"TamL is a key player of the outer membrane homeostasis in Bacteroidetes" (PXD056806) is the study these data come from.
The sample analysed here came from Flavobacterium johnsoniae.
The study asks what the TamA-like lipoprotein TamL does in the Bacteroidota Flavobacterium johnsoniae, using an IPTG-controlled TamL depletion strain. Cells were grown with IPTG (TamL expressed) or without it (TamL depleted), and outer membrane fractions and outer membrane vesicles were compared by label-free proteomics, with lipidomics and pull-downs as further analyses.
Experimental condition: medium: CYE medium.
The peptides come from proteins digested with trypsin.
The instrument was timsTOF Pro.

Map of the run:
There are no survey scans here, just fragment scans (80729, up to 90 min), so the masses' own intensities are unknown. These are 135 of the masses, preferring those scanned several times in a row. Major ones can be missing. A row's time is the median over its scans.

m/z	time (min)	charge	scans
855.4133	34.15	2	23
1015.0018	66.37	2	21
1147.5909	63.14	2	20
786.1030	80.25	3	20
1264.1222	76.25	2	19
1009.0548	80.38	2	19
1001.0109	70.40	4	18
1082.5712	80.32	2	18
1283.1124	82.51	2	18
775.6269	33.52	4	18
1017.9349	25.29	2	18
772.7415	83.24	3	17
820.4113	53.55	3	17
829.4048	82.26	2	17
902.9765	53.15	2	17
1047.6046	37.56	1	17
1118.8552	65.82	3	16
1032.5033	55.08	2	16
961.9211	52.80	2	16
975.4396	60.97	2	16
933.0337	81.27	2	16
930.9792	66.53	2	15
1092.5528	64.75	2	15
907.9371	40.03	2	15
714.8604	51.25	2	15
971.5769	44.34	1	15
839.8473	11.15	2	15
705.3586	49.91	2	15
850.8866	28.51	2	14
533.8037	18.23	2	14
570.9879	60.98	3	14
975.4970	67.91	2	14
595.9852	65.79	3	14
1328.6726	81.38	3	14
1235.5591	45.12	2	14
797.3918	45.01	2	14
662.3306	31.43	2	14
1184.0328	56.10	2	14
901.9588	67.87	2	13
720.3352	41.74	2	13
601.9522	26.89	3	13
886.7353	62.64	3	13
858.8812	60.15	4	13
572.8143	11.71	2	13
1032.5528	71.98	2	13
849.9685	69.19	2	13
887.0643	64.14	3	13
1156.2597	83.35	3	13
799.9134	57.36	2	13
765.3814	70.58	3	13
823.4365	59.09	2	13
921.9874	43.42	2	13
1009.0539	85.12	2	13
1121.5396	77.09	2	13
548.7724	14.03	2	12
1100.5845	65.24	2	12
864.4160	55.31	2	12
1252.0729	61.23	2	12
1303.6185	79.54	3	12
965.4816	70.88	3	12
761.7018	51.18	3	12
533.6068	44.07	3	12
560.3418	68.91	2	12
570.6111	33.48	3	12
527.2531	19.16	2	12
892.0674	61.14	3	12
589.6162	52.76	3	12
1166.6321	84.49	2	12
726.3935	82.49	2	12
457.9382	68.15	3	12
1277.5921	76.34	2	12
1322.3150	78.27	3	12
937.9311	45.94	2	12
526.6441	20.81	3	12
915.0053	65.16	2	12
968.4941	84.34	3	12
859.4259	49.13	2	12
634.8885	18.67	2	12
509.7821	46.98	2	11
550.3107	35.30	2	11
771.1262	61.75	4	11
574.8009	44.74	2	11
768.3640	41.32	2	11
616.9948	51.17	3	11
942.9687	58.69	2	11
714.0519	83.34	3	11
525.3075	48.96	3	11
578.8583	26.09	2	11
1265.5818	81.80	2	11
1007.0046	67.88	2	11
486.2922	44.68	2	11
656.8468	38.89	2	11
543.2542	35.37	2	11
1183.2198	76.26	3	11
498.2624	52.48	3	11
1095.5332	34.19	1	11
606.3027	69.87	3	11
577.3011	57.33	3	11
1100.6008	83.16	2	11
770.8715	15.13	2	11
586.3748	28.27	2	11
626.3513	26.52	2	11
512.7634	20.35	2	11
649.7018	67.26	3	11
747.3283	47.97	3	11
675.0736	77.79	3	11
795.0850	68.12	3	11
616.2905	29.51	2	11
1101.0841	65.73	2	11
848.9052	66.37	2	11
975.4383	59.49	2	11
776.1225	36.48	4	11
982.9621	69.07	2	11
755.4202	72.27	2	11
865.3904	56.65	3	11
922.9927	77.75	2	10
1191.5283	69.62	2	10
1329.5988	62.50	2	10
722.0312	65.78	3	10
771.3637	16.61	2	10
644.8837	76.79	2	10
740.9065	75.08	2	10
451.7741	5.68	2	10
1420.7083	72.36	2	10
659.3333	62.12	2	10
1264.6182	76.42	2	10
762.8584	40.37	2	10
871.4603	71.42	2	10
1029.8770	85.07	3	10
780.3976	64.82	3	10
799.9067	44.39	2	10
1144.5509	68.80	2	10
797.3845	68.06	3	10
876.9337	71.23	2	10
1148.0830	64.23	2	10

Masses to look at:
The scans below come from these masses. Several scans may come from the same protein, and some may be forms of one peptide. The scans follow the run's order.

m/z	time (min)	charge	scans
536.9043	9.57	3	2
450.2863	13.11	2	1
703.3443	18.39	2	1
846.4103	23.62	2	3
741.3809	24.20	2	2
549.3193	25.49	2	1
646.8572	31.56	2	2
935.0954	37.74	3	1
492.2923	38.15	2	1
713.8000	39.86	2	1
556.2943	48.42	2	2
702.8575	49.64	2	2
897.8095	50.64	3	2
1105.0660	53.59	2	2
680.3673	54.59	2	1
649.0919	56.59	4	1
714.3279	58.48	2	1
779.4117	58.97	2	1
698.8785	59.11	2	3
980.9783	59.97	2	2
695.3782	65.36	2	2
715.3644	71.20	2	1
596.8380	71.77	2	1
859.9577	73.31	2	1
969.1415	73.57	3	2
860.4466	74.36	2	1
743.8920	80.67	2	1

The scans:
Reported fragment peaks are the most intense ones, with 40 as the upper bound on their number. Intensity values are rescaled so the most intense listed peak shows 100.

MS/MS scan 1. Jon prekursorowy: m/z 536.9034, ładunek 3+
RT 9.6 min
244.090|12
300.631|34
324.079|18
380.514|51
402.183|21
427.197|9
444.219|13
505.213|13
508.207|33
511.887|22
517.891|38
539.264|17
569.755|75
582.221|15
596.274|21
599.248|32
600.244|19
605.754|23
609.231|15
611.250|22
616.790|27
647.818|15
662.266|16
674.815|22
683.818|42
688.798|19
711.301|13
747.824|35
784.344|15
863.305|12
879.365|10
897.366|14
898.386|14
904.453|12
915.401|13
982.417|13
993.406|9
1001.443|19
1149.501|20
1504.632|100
Best match: NEDIHSSNIGDHDR
Est. probability: 90%
Source protein: TonB-dependent receptor (Fjoh_4821, A5FAE6)
Peak annotations: 244.090 is b2 | 427.197 is y3 | 582.221 is y5-NH3 | 599.248 is y5 | 616.790 is y11-H2O^2 | 747.824 is y13^2 | 897.366 is b8 | 982.417 is y9-H2O | 993.406 is b9-NH3

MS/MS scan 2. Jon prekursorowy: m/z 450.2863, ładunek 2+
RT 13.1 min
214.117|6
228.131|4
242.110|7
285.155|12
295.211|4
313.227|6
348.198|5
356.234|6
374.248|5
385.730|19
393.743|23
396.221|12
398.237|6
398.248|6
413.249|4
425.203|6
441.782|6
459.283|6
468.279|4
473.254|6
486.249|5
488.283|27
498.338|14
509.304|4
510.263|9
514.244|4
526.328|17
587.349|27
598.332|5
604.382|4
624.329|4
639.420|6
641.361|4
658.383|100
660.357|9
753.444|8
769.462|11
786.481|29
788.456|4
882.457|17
Best match: LKAVNINK
Est. probability: 99%
Source protein: UBA/THIF-type NAD/FAD binding protein (Fjoh_2776, A5FG62)
Peak annotations: 214.117 is int VN | 285.155 is int AVN | 295.211 is b3-H2O | 313.227 is b3 | 393.743 is y7^2 | 398.237 is int AVNI | 413.249 is int KAVN | 441.782 is parent-NH3^2 | 488.283 is y4 | 498.338 is a5 | 509.304 is b5-NH3 | 526.328 is b5 | 587.349 is y5 | 639.420 is b6 | 641.361 is y6-NH3 | 658.383 is y6 | 769.462 is y7-NH3 | 786.481 is y7

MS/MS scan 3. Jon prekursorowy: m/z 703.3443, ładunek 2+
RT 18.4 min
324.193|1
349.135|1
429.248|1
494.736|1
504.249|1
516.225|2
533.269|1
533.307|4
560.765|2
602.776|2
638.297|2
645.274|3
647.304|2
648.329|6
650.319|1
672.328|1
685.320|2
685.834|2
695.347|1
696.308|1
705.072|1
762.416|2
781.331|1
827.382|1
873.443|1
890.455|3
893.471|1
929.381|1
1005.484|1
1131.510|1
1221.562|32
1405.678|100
Best match: LATDDELDKETR
Est. probability: 99%
Source protein: Uncharacterized membrane protein YccC (SAMN05444388_105274, A0A1M5P8F5)
Peak annotations: 494.736 is y8-NH3^2 | 516.225 is b5 | 533.307 is y4 | 560.765 is y9^2 | 602.776 is y10-NH3^2 | 638.297 is y11-NH3^2 | 645.274 is b6 | 648.329 is y5 | 873.443 is y7-NH3 | 890.455 is y7 | 1005.484 is y8 | 1221.562 is y10 | 1405.678 is parent

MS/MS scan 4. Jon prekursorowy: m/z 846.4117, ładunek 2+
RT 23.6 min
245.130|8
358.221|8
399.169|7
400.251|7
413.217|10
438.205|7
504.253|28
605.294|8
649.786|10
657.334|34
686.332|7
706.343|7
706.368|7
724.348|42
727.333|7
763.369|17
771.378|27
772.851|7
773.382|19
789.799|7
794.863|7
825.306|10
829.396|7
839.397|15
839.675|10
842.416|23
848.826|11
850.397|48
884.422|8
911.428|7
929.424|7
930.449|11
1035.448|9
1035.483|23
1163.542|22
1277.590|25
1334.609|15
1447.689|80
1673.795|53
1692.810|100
Best match: MLIGNQNASGTTSQNR
Est. probability: 99%
Source protein: Uncharacterized membrane protein YccC (SAMN05444388_105274, A0A1M5P8F5)
Peak annotations: 245.130 is b2 | 358.221 is b3 | 413.217 is int IGNQ | 504.253 is y4 | 605.294 is y5 | 657.334 is b6 | 706.343 is y6 | 724.348 is y14^2 | 763.369 is y7 | 771.378 is b7 | 842.416 is b8 | 850.397 is y8 | 911.428 is b9-H2O | 1035.483 is y10 | 1163.542 is y11 | 1277.590 is y12 | 1334.609 is y13 | 1447.689 is y14

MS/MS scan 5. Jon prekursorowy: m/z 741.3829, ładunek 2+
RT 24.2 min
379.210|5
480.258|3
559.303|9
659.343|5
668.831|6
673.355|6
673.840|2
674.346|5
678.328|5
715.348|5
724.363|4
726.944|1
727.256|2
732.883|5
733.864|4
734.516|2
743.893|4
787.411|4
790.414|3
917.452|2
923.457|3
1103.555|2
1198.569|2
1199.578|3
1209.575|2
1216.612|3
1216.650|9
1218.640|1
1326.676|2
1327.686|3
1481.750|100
Best match: HQITNTIDFQHK
Est. probability: 99%
Source protein: TonB-dependent receptor (Fjoh_4821, A5FAE6)
Peak annotations: 379.210 is b3 | 480.258 is b4 | 559.303 is y4 | 678.328 is b6-NH3 | 787.411 is y6 | 790.414 is b7-H2O | 923.457 is b8 | 1103.555 is y9 | 1198.569 is b10 | 1199.578 is b10 13C | 1216.650 is y10 | 1326.676 is y11-H2O | 1327.686 is y11-NH3 | 1481.750 is parent

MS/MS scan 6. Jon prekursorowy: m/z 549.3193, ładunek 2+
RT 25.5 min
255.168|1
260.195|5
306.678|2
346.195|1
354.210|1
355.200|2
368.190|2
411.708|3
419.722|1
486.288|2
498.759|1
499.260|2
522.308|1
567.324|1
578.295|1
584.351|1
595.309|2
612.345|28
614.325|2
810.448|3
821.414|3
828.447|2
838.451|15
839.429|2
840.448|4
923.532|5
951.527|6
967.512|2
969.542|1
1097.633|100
Best match: LRDINPELK
Est. probability: 99%
Source protein: UBA/THIF-type NAD/FAD binding protein (Fjoh_2776, A5FG62)
Peak annotations: 260.195 is y2 | 306.678 is b5^2 | 346.195 is b6-H2O^2 | 355.200 is b6^2 | 368.190 is b3-NH3 | 419.722 is b7^2 | 486.288 is y4 | 499.260 is int RDIN | 584.351 is a5 | 595.309 is b5-NH3 | 612.345 is b5 | 810.448 is y7-H2O | 821.414 is b7-NH3 | 828.447 is y7 | 838.451 is b7 | 923.532 is a8 | 951.527 is b8 | 967.512 is y8-NH3 | 1097.633 is parent

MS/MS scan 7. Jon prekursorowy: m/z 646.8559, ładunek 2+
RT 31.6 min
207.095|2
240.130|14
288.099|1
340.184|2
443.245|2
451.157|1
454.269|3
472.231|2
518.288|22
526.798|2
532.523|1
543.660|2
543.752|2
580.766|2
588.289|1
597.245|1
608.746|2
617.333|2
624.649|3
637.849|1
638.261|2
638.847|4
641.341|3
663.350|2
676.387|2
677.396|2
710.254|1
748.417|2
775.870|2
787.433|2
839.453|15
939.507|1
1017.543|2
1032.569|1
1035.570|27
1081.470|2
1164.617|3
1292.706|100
Best match: no confident match

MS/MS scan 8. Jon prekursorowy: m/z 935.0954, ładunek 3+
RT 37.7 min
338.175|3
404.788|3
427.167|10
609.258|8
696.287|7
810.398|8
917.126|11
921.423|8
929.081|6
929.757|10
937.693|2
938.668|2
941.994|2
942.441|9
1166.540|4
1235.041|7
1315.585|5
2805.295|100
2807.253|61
Best match: NEDIHSSNIGDHDRENVGIYAEYR
Est. probability: 60%
Source protein: TonB-dependent receptor (Fjoh_4821, A5FAE6), if the peptide is right
Peak annotations: 609.258 is b5 | 696.287 is b6 | 929.081 is parent-H2O^3 | 1166.540 is y20^2

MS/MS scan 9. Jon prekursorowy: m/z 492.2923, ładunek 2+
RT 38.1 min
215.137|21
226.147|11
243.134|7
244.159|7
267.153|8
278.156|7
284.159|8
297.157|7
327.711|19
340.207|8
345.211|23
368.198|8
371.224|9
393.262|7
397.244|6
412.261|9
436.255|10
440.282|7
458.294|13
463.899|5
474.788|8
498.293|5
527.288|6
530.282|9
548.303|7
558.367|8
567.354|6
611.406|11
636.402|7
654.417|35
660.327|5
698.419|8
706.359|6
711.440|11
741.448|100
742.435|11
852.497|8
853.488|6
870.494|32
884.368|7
Best match: LESPVLTPK
Est. probability: 99%
Source protein: Hypothetical lipoprotein (Fjoh_4103, A5FCF2)
Peak annotations: 215.137 is a2 | 243.134 is b2 | 284.159 is int SPV | 327.711 is y6^2 | 345.211 is y3 | 371.224 is y7^2 | 397.244 is int SPVL | 440.282 is y4-H2O | 458.294 is y4 | 636.402 is y6-H2O | 654.417 is y6 | 741.448 is y7 | 870.494 is y8

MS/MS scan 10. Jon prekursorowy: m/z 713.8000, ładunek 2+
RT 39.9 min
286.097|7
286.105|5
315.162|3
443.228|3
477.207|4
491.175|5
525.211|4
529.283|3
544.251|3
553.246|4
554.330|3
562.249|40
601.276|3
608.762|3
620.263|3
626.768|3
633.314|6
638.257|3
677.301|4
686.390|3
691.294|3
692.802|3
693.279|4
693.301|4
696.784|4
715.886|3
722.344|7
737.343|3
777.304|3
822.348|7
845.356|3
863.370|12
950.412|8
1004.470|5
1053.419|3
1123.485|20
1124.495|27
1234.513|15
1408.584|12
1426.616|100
Best match: SSEPYDDMFAHK
Est. probability: 90%
Source protein: Hypothetical lipoprotein (Fjoh_4103, A5FCF2)
Peak annotations: 286.105 is b3-H2O | 491.175 is int PYDD | 553.246 is y9-H2O^2 | 562.249 is y9^2 | 626.768 is y10^2 | 633.314 is y5 | 845.356 is y7-H2O | 863.370 is y7 | 1123.485 is y9 | 1124.495 is y9 13C | 1234.513 is y10-H2O

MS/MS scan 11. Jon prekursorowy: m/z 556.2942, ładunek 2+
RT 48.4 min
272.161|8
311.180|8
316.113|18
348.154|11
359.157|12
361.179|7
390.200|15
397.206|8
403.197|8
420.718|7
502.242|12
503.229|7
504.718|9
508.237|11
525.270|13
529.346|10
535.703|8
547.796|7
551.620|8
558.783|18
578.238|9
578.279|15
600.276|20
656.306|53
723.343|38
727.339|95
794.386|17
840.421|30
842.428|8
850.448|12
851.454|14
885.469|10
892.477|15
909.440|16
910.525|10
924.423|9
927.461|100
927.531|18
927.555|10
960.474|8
Best match: ALSLAMQSYK
Est. probability: 99%
Source protein: Uncharacterized membrane protein YccC (SAMN05444388_105274, A0A1M5P8F5)
Peak annotations: 272.161 is b3 | 397.206 is y3 | 420.718 is y7^2 | 508.237 is y4-NH3 | 525.270 is y4 | 656.306 is y5 | 727.339 is y6 | 840.421 is y7 | 909.440 is y8-H2O | 927.461 is y8

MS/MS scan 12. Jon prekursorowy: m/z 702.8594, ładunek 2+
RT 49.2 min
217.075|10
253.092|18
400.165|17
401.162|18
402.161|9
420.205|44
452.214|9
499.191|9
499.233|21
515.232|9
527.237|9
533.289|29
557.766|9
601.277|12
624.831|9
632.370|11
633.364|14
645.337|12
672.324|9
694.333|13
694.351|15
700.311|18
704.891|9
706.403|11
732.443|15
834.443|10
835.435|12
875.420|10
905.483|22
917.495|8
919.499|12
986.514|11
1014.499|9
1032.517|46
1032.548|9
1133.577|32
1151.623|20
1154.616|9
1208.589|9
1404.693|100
Best match: GTITDGEVVLDASK
Est. probability: 90%
Source protein: Hypothetical lipoprotein (Fjoh_0546, A5FMJ3)
Peak annotations: 420.205 is y4 | 527.237 is b6-H2O | 533.289 is y5 | 632.370 is y6 | 694.351 is parent-NH3^2 | 917.495 is y9 | 1014.499 is y10-H2O | 1032.517 is y10 | 1133.577 is y11

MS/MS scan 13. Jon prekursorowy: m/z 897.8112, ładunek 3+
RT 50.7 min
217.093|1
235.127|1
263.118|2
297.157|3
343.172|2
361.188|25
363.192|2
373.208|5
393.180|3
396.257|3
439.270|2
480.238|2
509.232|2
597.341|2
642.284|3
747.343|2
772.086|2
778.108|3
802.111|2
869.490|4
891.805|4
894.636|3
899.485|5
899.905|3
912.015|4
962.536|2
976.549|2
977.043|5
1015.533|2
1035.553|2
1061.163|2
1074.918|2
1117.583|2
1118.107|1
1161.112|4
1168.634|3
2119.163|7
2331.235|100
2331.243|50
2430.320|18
Best match: NFVPDPAQSSVAAPAAQTKPAAAKPAVS
Est. probability: 60%
Source protein: Peptidyl-prolyl cis-trans isomerase (gldI, Q8KRN4), if the peptide is right
Peak annotations: 297.157 is int PAQ | 343.172 is b3-H2O | 361.188 is b3 | 373.208 is y4 | 439.270 is int PAAAK | 597.341 is int PAAQTK | 891.805 is parent-H2O^3 | 912.015 is y20^2 | 1117.583 is y24^2 | 2119.163 is y23 | 2331.235 is y25 | 2430.320 is y26

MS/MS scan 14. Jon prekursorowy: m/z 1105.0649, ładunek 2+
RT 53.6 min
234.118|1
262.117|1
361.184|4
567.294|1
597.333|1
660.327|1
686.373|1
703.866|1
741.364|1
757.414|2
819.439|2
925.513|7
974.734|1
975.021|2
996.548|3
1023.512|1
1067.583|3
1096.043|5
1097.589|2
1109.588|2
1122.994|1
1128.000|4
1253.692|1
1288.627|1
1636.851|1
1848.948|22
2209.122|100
Best match: NFVPDPAQSSVAAPAAQTKPAAA
Est. probability: 90%
Source protein: Peptidyl-prolyl cis-trans isomerase (gldI, Q8KRN4)
Peak annotations: 262.117 is b2 | 361.184 is b3 | 597.333 is int PAAQTK | 686.373 is y7 | 741.364 is b7 | 757.414 is y8 | 925.513 is y10 | 996.548 is y11 | 1067.583 is y12 | 1096.043 is parent-H2O^2 | 1253.692 is y14 | 1636.851 is y18 | 1848.948 is y20 | 2209.122 is parent

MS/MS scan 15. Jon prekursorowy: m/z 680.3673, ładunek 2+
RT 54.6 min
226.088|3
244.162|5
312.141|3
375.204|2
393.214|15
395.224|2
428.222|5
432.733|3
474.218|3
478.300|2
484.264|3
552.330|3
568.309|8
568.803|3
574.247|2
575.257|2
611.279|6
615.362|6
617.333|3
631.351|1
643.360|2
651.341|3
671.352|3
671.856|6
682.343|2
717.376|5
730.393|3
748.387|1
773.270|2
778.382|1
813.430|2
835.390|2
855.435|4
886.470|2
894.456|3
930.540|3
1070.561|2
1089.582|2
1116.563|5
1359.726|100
Best match: [-17.0265]-QLPALHSTVGEPK
Est. probability: 90%
Source protein: UBA/THIF-type NAD/FAD binding protein (Fjoh_2776, A5FG62)
Peak annotations: 244.162 is y2 | 375.204 is b4-H2O | 393.214 is b4 | 484.264 is y9^2 | 568.309 is y11^2 | 615.362 is a6 | 643.360 is b6 | 671.352 is parent-H2O^2 | 671.856 is parent-NH3^2 | 717.376 is y7 | 730.393 is b7 | 813.430 is b8-H2O | 1116.563 is b11 | 1359.726 is parent

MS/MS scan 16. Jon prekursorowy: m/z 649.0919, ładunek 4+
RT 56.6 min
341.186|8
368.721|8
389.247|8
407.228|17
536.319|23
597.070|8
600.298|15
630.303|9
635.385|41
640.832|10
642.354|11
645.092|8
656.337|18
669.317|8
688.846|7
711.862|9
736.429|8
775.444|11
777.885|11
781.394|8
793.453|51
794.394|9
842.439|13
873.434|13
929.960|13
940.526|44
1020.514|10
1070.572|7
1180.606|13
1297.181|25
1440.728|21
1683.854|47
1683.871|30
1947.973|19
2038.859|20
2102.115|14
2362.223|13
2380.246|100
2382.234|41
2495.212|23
Best match: VNPDKDLKPESSTLEFGTVFNKK
Est. probability: 90%
Source protein: PKD domain containing protein (Fjoh_1410, A5FK25)
Peak annotations: 368.721 is y6^2 | 389.247 is y3 | 536.319 is y4 | 635.385 is y5 | 642.354 is y11^2 | 669.317 is b6 | 736.429 is y6 | 775.444 is y7-H2O | 793.453 is y7 | 842.439 is y15^2 | 940.526 is y8 | 1020.514 is b19-H2O^2 | 1297.181 is parent^2 | 1440.728 is y13-NH3 | 1683.854 is y15 | 2362.223 is y21-H2O | 2380.246 is y21

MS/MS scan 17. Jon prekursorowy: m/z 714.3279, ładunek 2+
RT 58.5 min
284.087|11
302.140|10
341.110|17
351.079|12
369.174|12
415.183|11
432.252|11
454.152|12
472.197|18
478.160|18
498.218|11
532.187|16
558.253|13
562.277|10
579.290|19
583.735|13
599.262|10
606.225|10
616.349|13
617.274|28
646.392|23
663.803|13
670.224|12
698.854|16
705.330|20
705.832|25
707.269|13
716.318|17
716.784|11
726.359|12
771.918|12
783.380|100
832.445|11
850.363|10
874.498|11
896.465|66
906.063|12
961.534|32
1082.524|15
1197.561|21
Best match: TEN[+0.9840]GEIGFGAEFR
Est. probability: 99%
Source protein: TonB-dependent receptor (Fjoh_4821, A5FAE6)
Peak annotations: 415.183 is int N[+0.9840]GEI | 532.187 is b5 | 579.290 is y5 | 663.803 is y12^2 | 726.359 is y6 | 783.380 is y7 | 896.465 is y8 | 1082.524 is y10 | 1197.561 is y11

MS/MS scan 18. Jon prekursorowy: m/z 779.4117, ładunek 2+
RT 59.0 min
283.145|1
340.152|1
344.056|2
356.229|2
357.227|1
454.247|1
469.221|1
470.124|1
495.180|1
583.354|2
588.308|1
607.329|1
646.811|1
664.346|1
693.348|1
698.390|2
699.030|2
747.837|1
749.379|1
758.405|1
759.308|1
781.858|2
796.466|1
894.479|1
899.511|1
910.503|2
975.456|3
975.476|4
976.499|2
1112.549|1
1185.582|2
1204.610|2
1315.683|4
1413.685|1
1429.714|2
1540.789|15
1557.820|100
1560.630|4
Best match: KNLNLNVNYFYR
Est. probability: 90%
Source protein: TonB-dependent receptor (Fjoh_4821, A5FAE6)
Peak annotations: 356.229 is b3 | 583.354 is b5 | 796.466 is b7 | 910.503 is b8 | 975.476 is y7 | 1185.582 is y9-NH3 | 1315.683 is y10 | 1429.714 is y11 | 1557.820 is parent

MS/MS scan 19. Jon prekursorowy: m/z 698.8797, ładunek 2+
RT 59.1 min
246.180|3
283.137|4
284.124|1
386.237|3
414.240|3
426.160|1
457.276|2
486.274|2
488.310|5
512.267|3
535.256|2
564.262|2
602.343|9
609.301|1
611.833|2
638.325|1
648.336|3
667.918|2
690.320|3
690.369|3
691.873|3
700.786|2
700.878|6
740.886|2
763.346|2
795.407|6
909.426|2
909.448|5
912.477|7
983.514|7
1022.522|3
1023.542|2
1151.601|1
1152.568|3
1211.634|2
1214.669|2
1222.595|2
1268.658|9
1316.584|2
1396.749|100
Best match: KGDIAYFNLEVK
Est. probability: 99%
Source protein: Peptidyl-prolyl cis-trans isomerase (gldI, Q8KRN4)
Peak annotations: 246.180 is y2 | 283.137 is b3-H2O | 284.124 is b3-NH3 | 386.237 is a4 | 414.240 is b4 | 488.310 is y4 | 602.343 is y5 | 648.336 is b6 | 690.369 is parent-NH3^2 | 795.407 is b7 | 909.448 is b8 | 912.477 is y7 | 983.514 is y8 | 1022.522 is b9 | 1211.634 is y10 | 1268.658 is y11 | 1396.749 is parent

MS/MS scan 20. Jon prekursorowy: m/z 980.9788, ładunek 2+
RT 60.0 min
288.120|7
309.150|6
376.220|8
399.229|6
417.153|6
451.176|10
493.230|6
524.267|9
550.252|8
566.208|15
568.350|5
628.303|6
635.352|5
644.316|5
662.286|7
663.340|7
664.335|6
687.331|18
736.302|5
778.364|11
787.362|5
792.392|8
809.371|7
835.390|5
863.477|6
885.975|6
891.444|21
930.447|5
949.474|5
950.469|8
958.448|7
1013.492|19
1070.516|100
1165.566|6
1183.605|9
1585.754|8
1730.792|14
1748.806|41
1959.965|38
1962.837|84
Best match: VIYSEADLGPQTYYVDK
Est. probability: 99%
Source protein: Peptidyl-prolyl cis-trans isomerase (gldI, Q8KRN4)
Peak annotations: 288.120 is int SEA | 376.220 is b3 | 493.230 is int IYSE | 524.267 is y4 | 663.340 is b6 | 687.331 is y5 | 778.364 is b7 | 891.444 is b8 | 930.447 is b9-H2O | 1013.492 is y8 | 1070.516 is y9 | 1165.566 is y10-H2O | 1183.605 is y10 | 1585.754 is y14 | 1730.792 is y15-H2O | 1748.806 is y15

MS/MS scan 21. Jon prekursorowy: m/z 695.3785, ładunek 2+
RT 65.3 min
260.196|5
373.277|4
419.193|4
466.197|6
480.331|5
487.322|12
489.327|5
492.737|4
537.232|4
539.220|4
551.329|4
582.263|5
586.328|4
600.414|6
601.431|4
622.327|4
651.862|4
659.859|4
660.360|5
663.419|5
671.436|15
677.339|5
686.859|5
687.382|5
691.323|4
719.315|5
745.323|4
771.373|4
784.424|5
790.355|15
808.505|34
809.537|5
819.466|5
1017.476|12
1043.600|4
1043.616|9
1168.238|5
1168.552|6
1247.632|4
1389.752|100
Best match: AFEAYHALNLLK
Est. probability: 99%
Source protein: GIY-YIG domain-containing protein (Fjoh_2998, A5FFK7)
Peak annotations: 260.196 is y2 | 373.277 is y3 | 419.193 is b4 | 487.322 is y4 | 582.263 is b5 | 586.328 is y10^2 | 600.414 is y5 | 622.327 is b11^2 | 659.859 is y11^2 | 660.360 is y11^2 13C | 671.436 is y6 | 686.859 is parent-NH3^2 | 691.323 is a6 | 719.315 is b6 | 790.355 is b7 | 808.505 is y7 | 1017.476 is b9 | 1389.752 is parent

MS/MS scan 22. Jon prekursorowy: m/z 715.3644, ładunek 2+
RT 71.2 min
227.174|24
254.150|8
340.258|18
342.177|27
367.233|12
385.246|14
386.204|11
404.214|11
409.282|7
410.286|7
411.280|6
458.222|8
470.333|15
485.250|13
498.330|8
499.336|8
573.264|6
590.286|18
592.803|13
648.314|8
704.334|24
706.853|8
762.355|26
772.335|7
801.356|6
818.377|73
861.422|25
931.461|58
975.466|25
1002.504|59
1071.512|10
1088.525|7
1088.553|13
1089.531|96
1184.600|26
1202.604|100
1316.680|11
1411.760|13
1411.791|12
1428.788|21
Best match: NLNLNVNYFYR
Est. probability: 99%
Source protein: TonB-dependent receptor (Fjoh_4821, A5FAE6)
Peak annotations: 342.177 is b3 | 485.250 is y3 | 648.314 is y4 | 706.853 is parent-NH3^2 | 762.355 is y5 | 861.422 is y6 | 975.466 is y7 | 1088.553 is y8 | 1202.604 is y9
Probable co-eluting peptide: LLLSAINNWEQK, 2+, precursor 714.89. Ions: 227.174 is b2 | 340.258 is b3 | 404.214 is y3 | 498.330 is b5 | 704.334 is y5 | 818.377 is y6 | 931.461 is y7 | 1002.504 is y8 | 1089.531 is y9

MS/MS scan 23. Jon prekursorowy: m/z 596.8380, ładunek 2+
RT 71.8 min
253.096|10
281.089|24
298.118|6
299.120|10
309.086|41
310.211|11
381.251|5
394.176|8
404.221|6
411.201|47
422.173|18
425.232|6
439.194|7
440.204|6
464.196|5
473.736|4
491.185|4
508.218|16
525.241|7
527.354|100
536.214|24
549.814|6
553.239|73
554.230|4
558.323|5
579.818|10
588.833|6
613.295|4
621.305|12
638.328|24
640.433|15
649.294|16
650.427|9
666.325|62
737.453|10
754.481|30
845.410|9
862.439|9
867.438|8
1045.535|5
Best match: no reliable match

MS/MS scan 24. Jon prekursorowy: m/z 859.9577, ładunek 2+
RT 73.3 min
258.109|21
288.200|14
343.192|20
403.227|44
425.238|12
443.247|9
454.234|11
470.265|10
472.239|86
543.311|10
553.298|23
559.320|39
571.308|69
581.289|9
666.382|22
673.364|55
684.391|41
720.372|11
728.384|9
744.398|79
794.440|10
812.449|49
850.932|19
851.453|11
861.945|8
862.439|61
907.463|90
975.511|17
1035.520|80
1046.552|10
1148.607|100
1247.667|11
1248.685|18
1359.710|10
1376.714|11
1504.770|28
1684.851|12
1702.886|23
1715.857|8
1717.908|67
Best match: TLQEVLQYANGVDIR
Est. probability: 99%
Source protein: TonB-dependent receptor (Fjoh_4821, A5FAE6)
Peak annotations: 258.109 is int QE | 288.200 is y2 | 403.227 is y3 | 454.234 is y8^2 | 472.239 is b4 | 543.311 is a5 | 553.298 is b5-H2O | 559.320 is y5 | 571.308 is b5 | 666.382 is b6-H2O | 673.364 is y6 | 684.391 is b6 | 744.398 is y7 | 794.440 is b7-H2O | 812.449 is b7 | 907.463 is y8 | 975.511 is b8 | 1035.520 is y9 | 1046.552 is b9 | 1148.607 is y10 | 1247.667 is y11 | 1376.714 is y12 | 1504.770 is y13

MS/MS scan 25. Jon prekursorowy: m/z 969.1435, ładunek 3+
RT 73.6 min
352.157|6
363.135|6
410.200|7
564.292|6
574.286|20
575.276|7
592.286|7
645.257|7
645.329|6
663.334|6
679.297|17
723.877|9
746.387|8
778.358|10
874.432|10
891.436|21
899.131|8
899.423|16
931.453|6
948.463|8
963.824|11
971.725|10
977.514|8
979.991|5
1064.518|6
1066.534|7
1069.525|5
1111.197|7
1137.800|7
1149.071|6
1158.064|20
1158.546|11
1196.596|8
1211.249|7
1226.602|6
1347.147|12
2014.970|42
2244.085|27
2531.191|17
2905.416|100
Against scan 20, the neutral mass is about 944.47 Da heavier. Recurring here: scan 20's b6, b7 and b8. Moved by the same mass: that scan's y9 to 2014.970 (y17 here).
Best match: VIYSEADLGPQTYYVDKQDIMMGLR
Est. probability: 60%
Source protein: Peptidyl-prolyl cis-trans isomerase (gldI, Q8KRN4), if the peptide is right
Peak annotations: 574.286 is b5-H2O | 645.329 is b6-H2O | 663.334 is b6 | 778.358 is b7 | 891.436 is b8 | 948.463 is b9 | 1064.518 is y18^2 | 1347.147 is y23^2 | 2014.970 is y17 | 2905.416 is parent

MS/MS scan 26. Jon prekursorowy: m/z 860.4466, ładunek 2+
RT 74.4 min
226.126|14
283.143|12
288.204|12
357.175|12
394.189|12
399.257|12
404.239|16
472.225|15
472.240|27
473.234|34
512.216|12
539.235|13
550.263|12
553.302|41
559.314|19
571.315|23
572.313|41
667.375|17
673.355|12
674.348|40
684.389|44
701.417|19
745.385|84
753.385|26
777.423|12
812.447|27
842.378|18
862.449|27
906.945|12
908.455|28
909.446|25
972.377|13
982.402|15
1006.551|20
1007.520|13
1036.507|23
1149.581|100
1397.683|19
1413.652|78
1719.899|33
Relative to scan 24, the neutral mass is about 0.98 Da heavier. Recurring here: scan 24's b4, b5, b6, b7, y2 and y5. Moved by the same mass: scan 24's y6 to 674.348, y7 to 745.385, y8 to 908.455, y9 to 1036.507, y10 to 1149.581.
Best match: TLQEVLQYAN[+0.9840]GVDIR
Est. probability: 98%
Source protein: TonB-dependent receptor (Fjoh_4821, A5FAE6)
Peak annotations: 288.204 is y2 | 357.175 is int QEV | 472.240 is b4 | 553.302 is b5-H2O | 559.314 is y5 | 571.315 is b5 | 667.375 is b6-NH3 | 674.348 is y6 | 684.389 is b6 | 745.385 is y7 | 753.385 is y13^2 | 812.447 is b7 | 908.455 is y8 | 1036.507 is y9 | 1149.581 is y10 | 1719.899 is parent

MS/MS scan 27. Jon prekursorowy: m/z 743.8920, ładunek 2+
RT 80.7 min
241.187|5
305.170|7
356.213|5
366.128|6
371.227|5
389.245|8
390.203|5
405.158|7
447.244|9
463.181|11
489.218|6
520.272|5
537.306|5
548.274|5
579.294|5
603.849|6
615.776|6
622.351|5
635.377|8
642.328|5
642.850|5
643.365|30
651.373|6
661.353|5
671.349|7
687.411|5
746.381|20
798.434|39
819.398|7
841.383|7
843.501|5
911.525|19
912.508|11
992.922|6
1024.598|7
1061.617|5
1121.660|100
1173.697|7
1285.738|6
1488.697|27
Best match: SDYPLIYVFEIK
Est. probability: 99%
Source protein: GIY-YIG domain-containing protein (Fjoh_2998, A5FFK7)
Peak annotations: 366.128 is b3 | 371.227 is y3-H2O | 389.245 is y3 | 390.203 is int FEI | 463.181 is b4 | 635.377 is y5 | 671.349 is b6-H2O | 798.434 is y6 | 911.525 is y7 | 1024.598 is y8 | 1121.660 is y9

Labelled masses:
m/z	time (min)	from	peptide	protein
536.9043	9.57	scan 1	NEDIHSSNIGDHDR	TonB-dependent receptor (A5FAE6)
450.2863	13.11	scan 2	LKAVNINK	UBA/THIF-type NAD/FAD binding protein (A5FG62)
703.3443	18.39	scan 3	LATDDELDKETR	Uncharacterized membrane protein YccC (A0A1M5P8F5)
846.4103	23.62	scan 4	MLIGNQNASGTTSQNR	Uncharacterized membrane protein YccC (A0A1M5P8F5)
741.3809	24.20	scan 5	HQITNTIDFQHK	TonB-dependent receptor (A5FAE6)
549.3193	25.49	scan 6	LRDINPELK	UBA/THIF-type NAD/FAD binding protein (A5FG62)
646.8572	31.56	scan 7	no label	-
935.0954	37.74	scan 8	NEDIHSSNIGDHDRENVGIYAEYR (uncertain)	TonB-dependent receptor (A5FAE6), if the peptide is right
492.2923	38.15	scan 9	LESPVLTPK	Hypothetical lipoprotein (A5FCF2)
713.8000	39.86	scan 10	SSEPYDDMFAHK	Hypothetical lipoprotein (A5FCF2)
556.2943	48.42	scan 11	ALSLAMQSYK	Uncharacterized membrane protein YccC (A0A1M5P8F5)
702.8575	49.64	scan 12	GTITDGEVVLDASK	Hypothetical lipoprotein (A5FMJ3)
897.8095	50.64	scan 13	NFVPDPAQSSVAAPAAQTKPAAAKPAVS (uncertain)	gldI, if the peptide is right
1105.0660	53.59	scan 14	NFVPDPAQSSVAAPAAQTKPAAA	gldI
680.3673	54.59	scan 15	[-17.0265]-QLPALHSTVGEPK	UBA/THIF-type NAD/FAD binding protein (A5FG62)
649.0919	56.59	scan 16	VNPDKDLKPESSTLEFGTVFNKK	PKD domain containing protein (A5FK25)
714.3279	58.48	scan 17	TEN[+0.9840]GEIGFGAEFR	TonB-dependent receptor (A5FAE6)
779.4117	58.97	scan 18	KNLNLNVNYFYR	TonB-dependent receptor (A5FAE6)
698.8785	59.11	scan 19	KGDIAYFNLEVK	gldI
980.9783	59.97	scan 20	VIYSEADLGPQTYYVDK	gldI
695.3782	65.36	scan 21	AFEAYHALNLLK	GIY-YIG domain-containing protein (A5FFK7)
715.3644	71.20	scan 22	NLNLNVNYFYR	TonB-dependent receptor (A5FAE6)
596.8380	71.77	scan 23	no label	-
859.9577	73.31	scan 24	TLQEVLQYANGVDIR	TonB-dependent receptor (A5FAE6)
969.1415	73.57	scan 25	VIYSEADLGPQTYYVDKQDIMMGLR (uncertain)	gldI, if the peptide is right
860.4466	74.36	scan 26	TLQEVLQYAN[+0.9840]GVDIR	TonB-dependent receptor (A5FAE6)
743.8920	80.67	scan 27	SDYPLIYVFEIK	GIY-YIG domain-containing protein (A5FFK7)

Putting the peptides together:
- Scans 1, 5, 17, 18, 22, 24 and 26: 6 peptides of TonB-dependent receptor (Fjoh_4821, A5FAE6). These scans cover residues 64-78, 329-355, 453-464 and 541-552 of its 621 residues. Scan 8 may belong here too.
- Scans 2, 6 and 15: 3 peptides of UBA/THIF-type NAD/FAD binding protein (Fjoh_2776, A5FG62). These scans cover residues 65-77, 85-93 and 177-184 of its 237 residues.
- Scans 3, 4 and 11: 3 peptides of Uncharacterized membrane protein YccC (SAMN05444388_105274, A0A1M5P8F5). These scans cover residues 217-232, 352-361 and 692-703 of its 740 residues.
- Scans 9 and 10: 2 peptides of Hypothetical lipoprotein (Fjoh_4103, A5FCF2). These scans cover residues 177-185 and 313-324 of its 374 residues.
- Scans 14, 19 and 20: 3 peptides of Peptidyl-prolyl cis-trans isomerase (gldI, Q8KRN4). These scans cover residues 92-103, 109-125 and 178-200 of its 218 residues. Scans 13 and 25 may belong here too.
- Scans 21 and 27: 2 peptides of GIY-YIG domain-containing protein (Fjoh_2998, A5FFK7). These scans cover residues 57-68 and 79-90 of its 191 residues.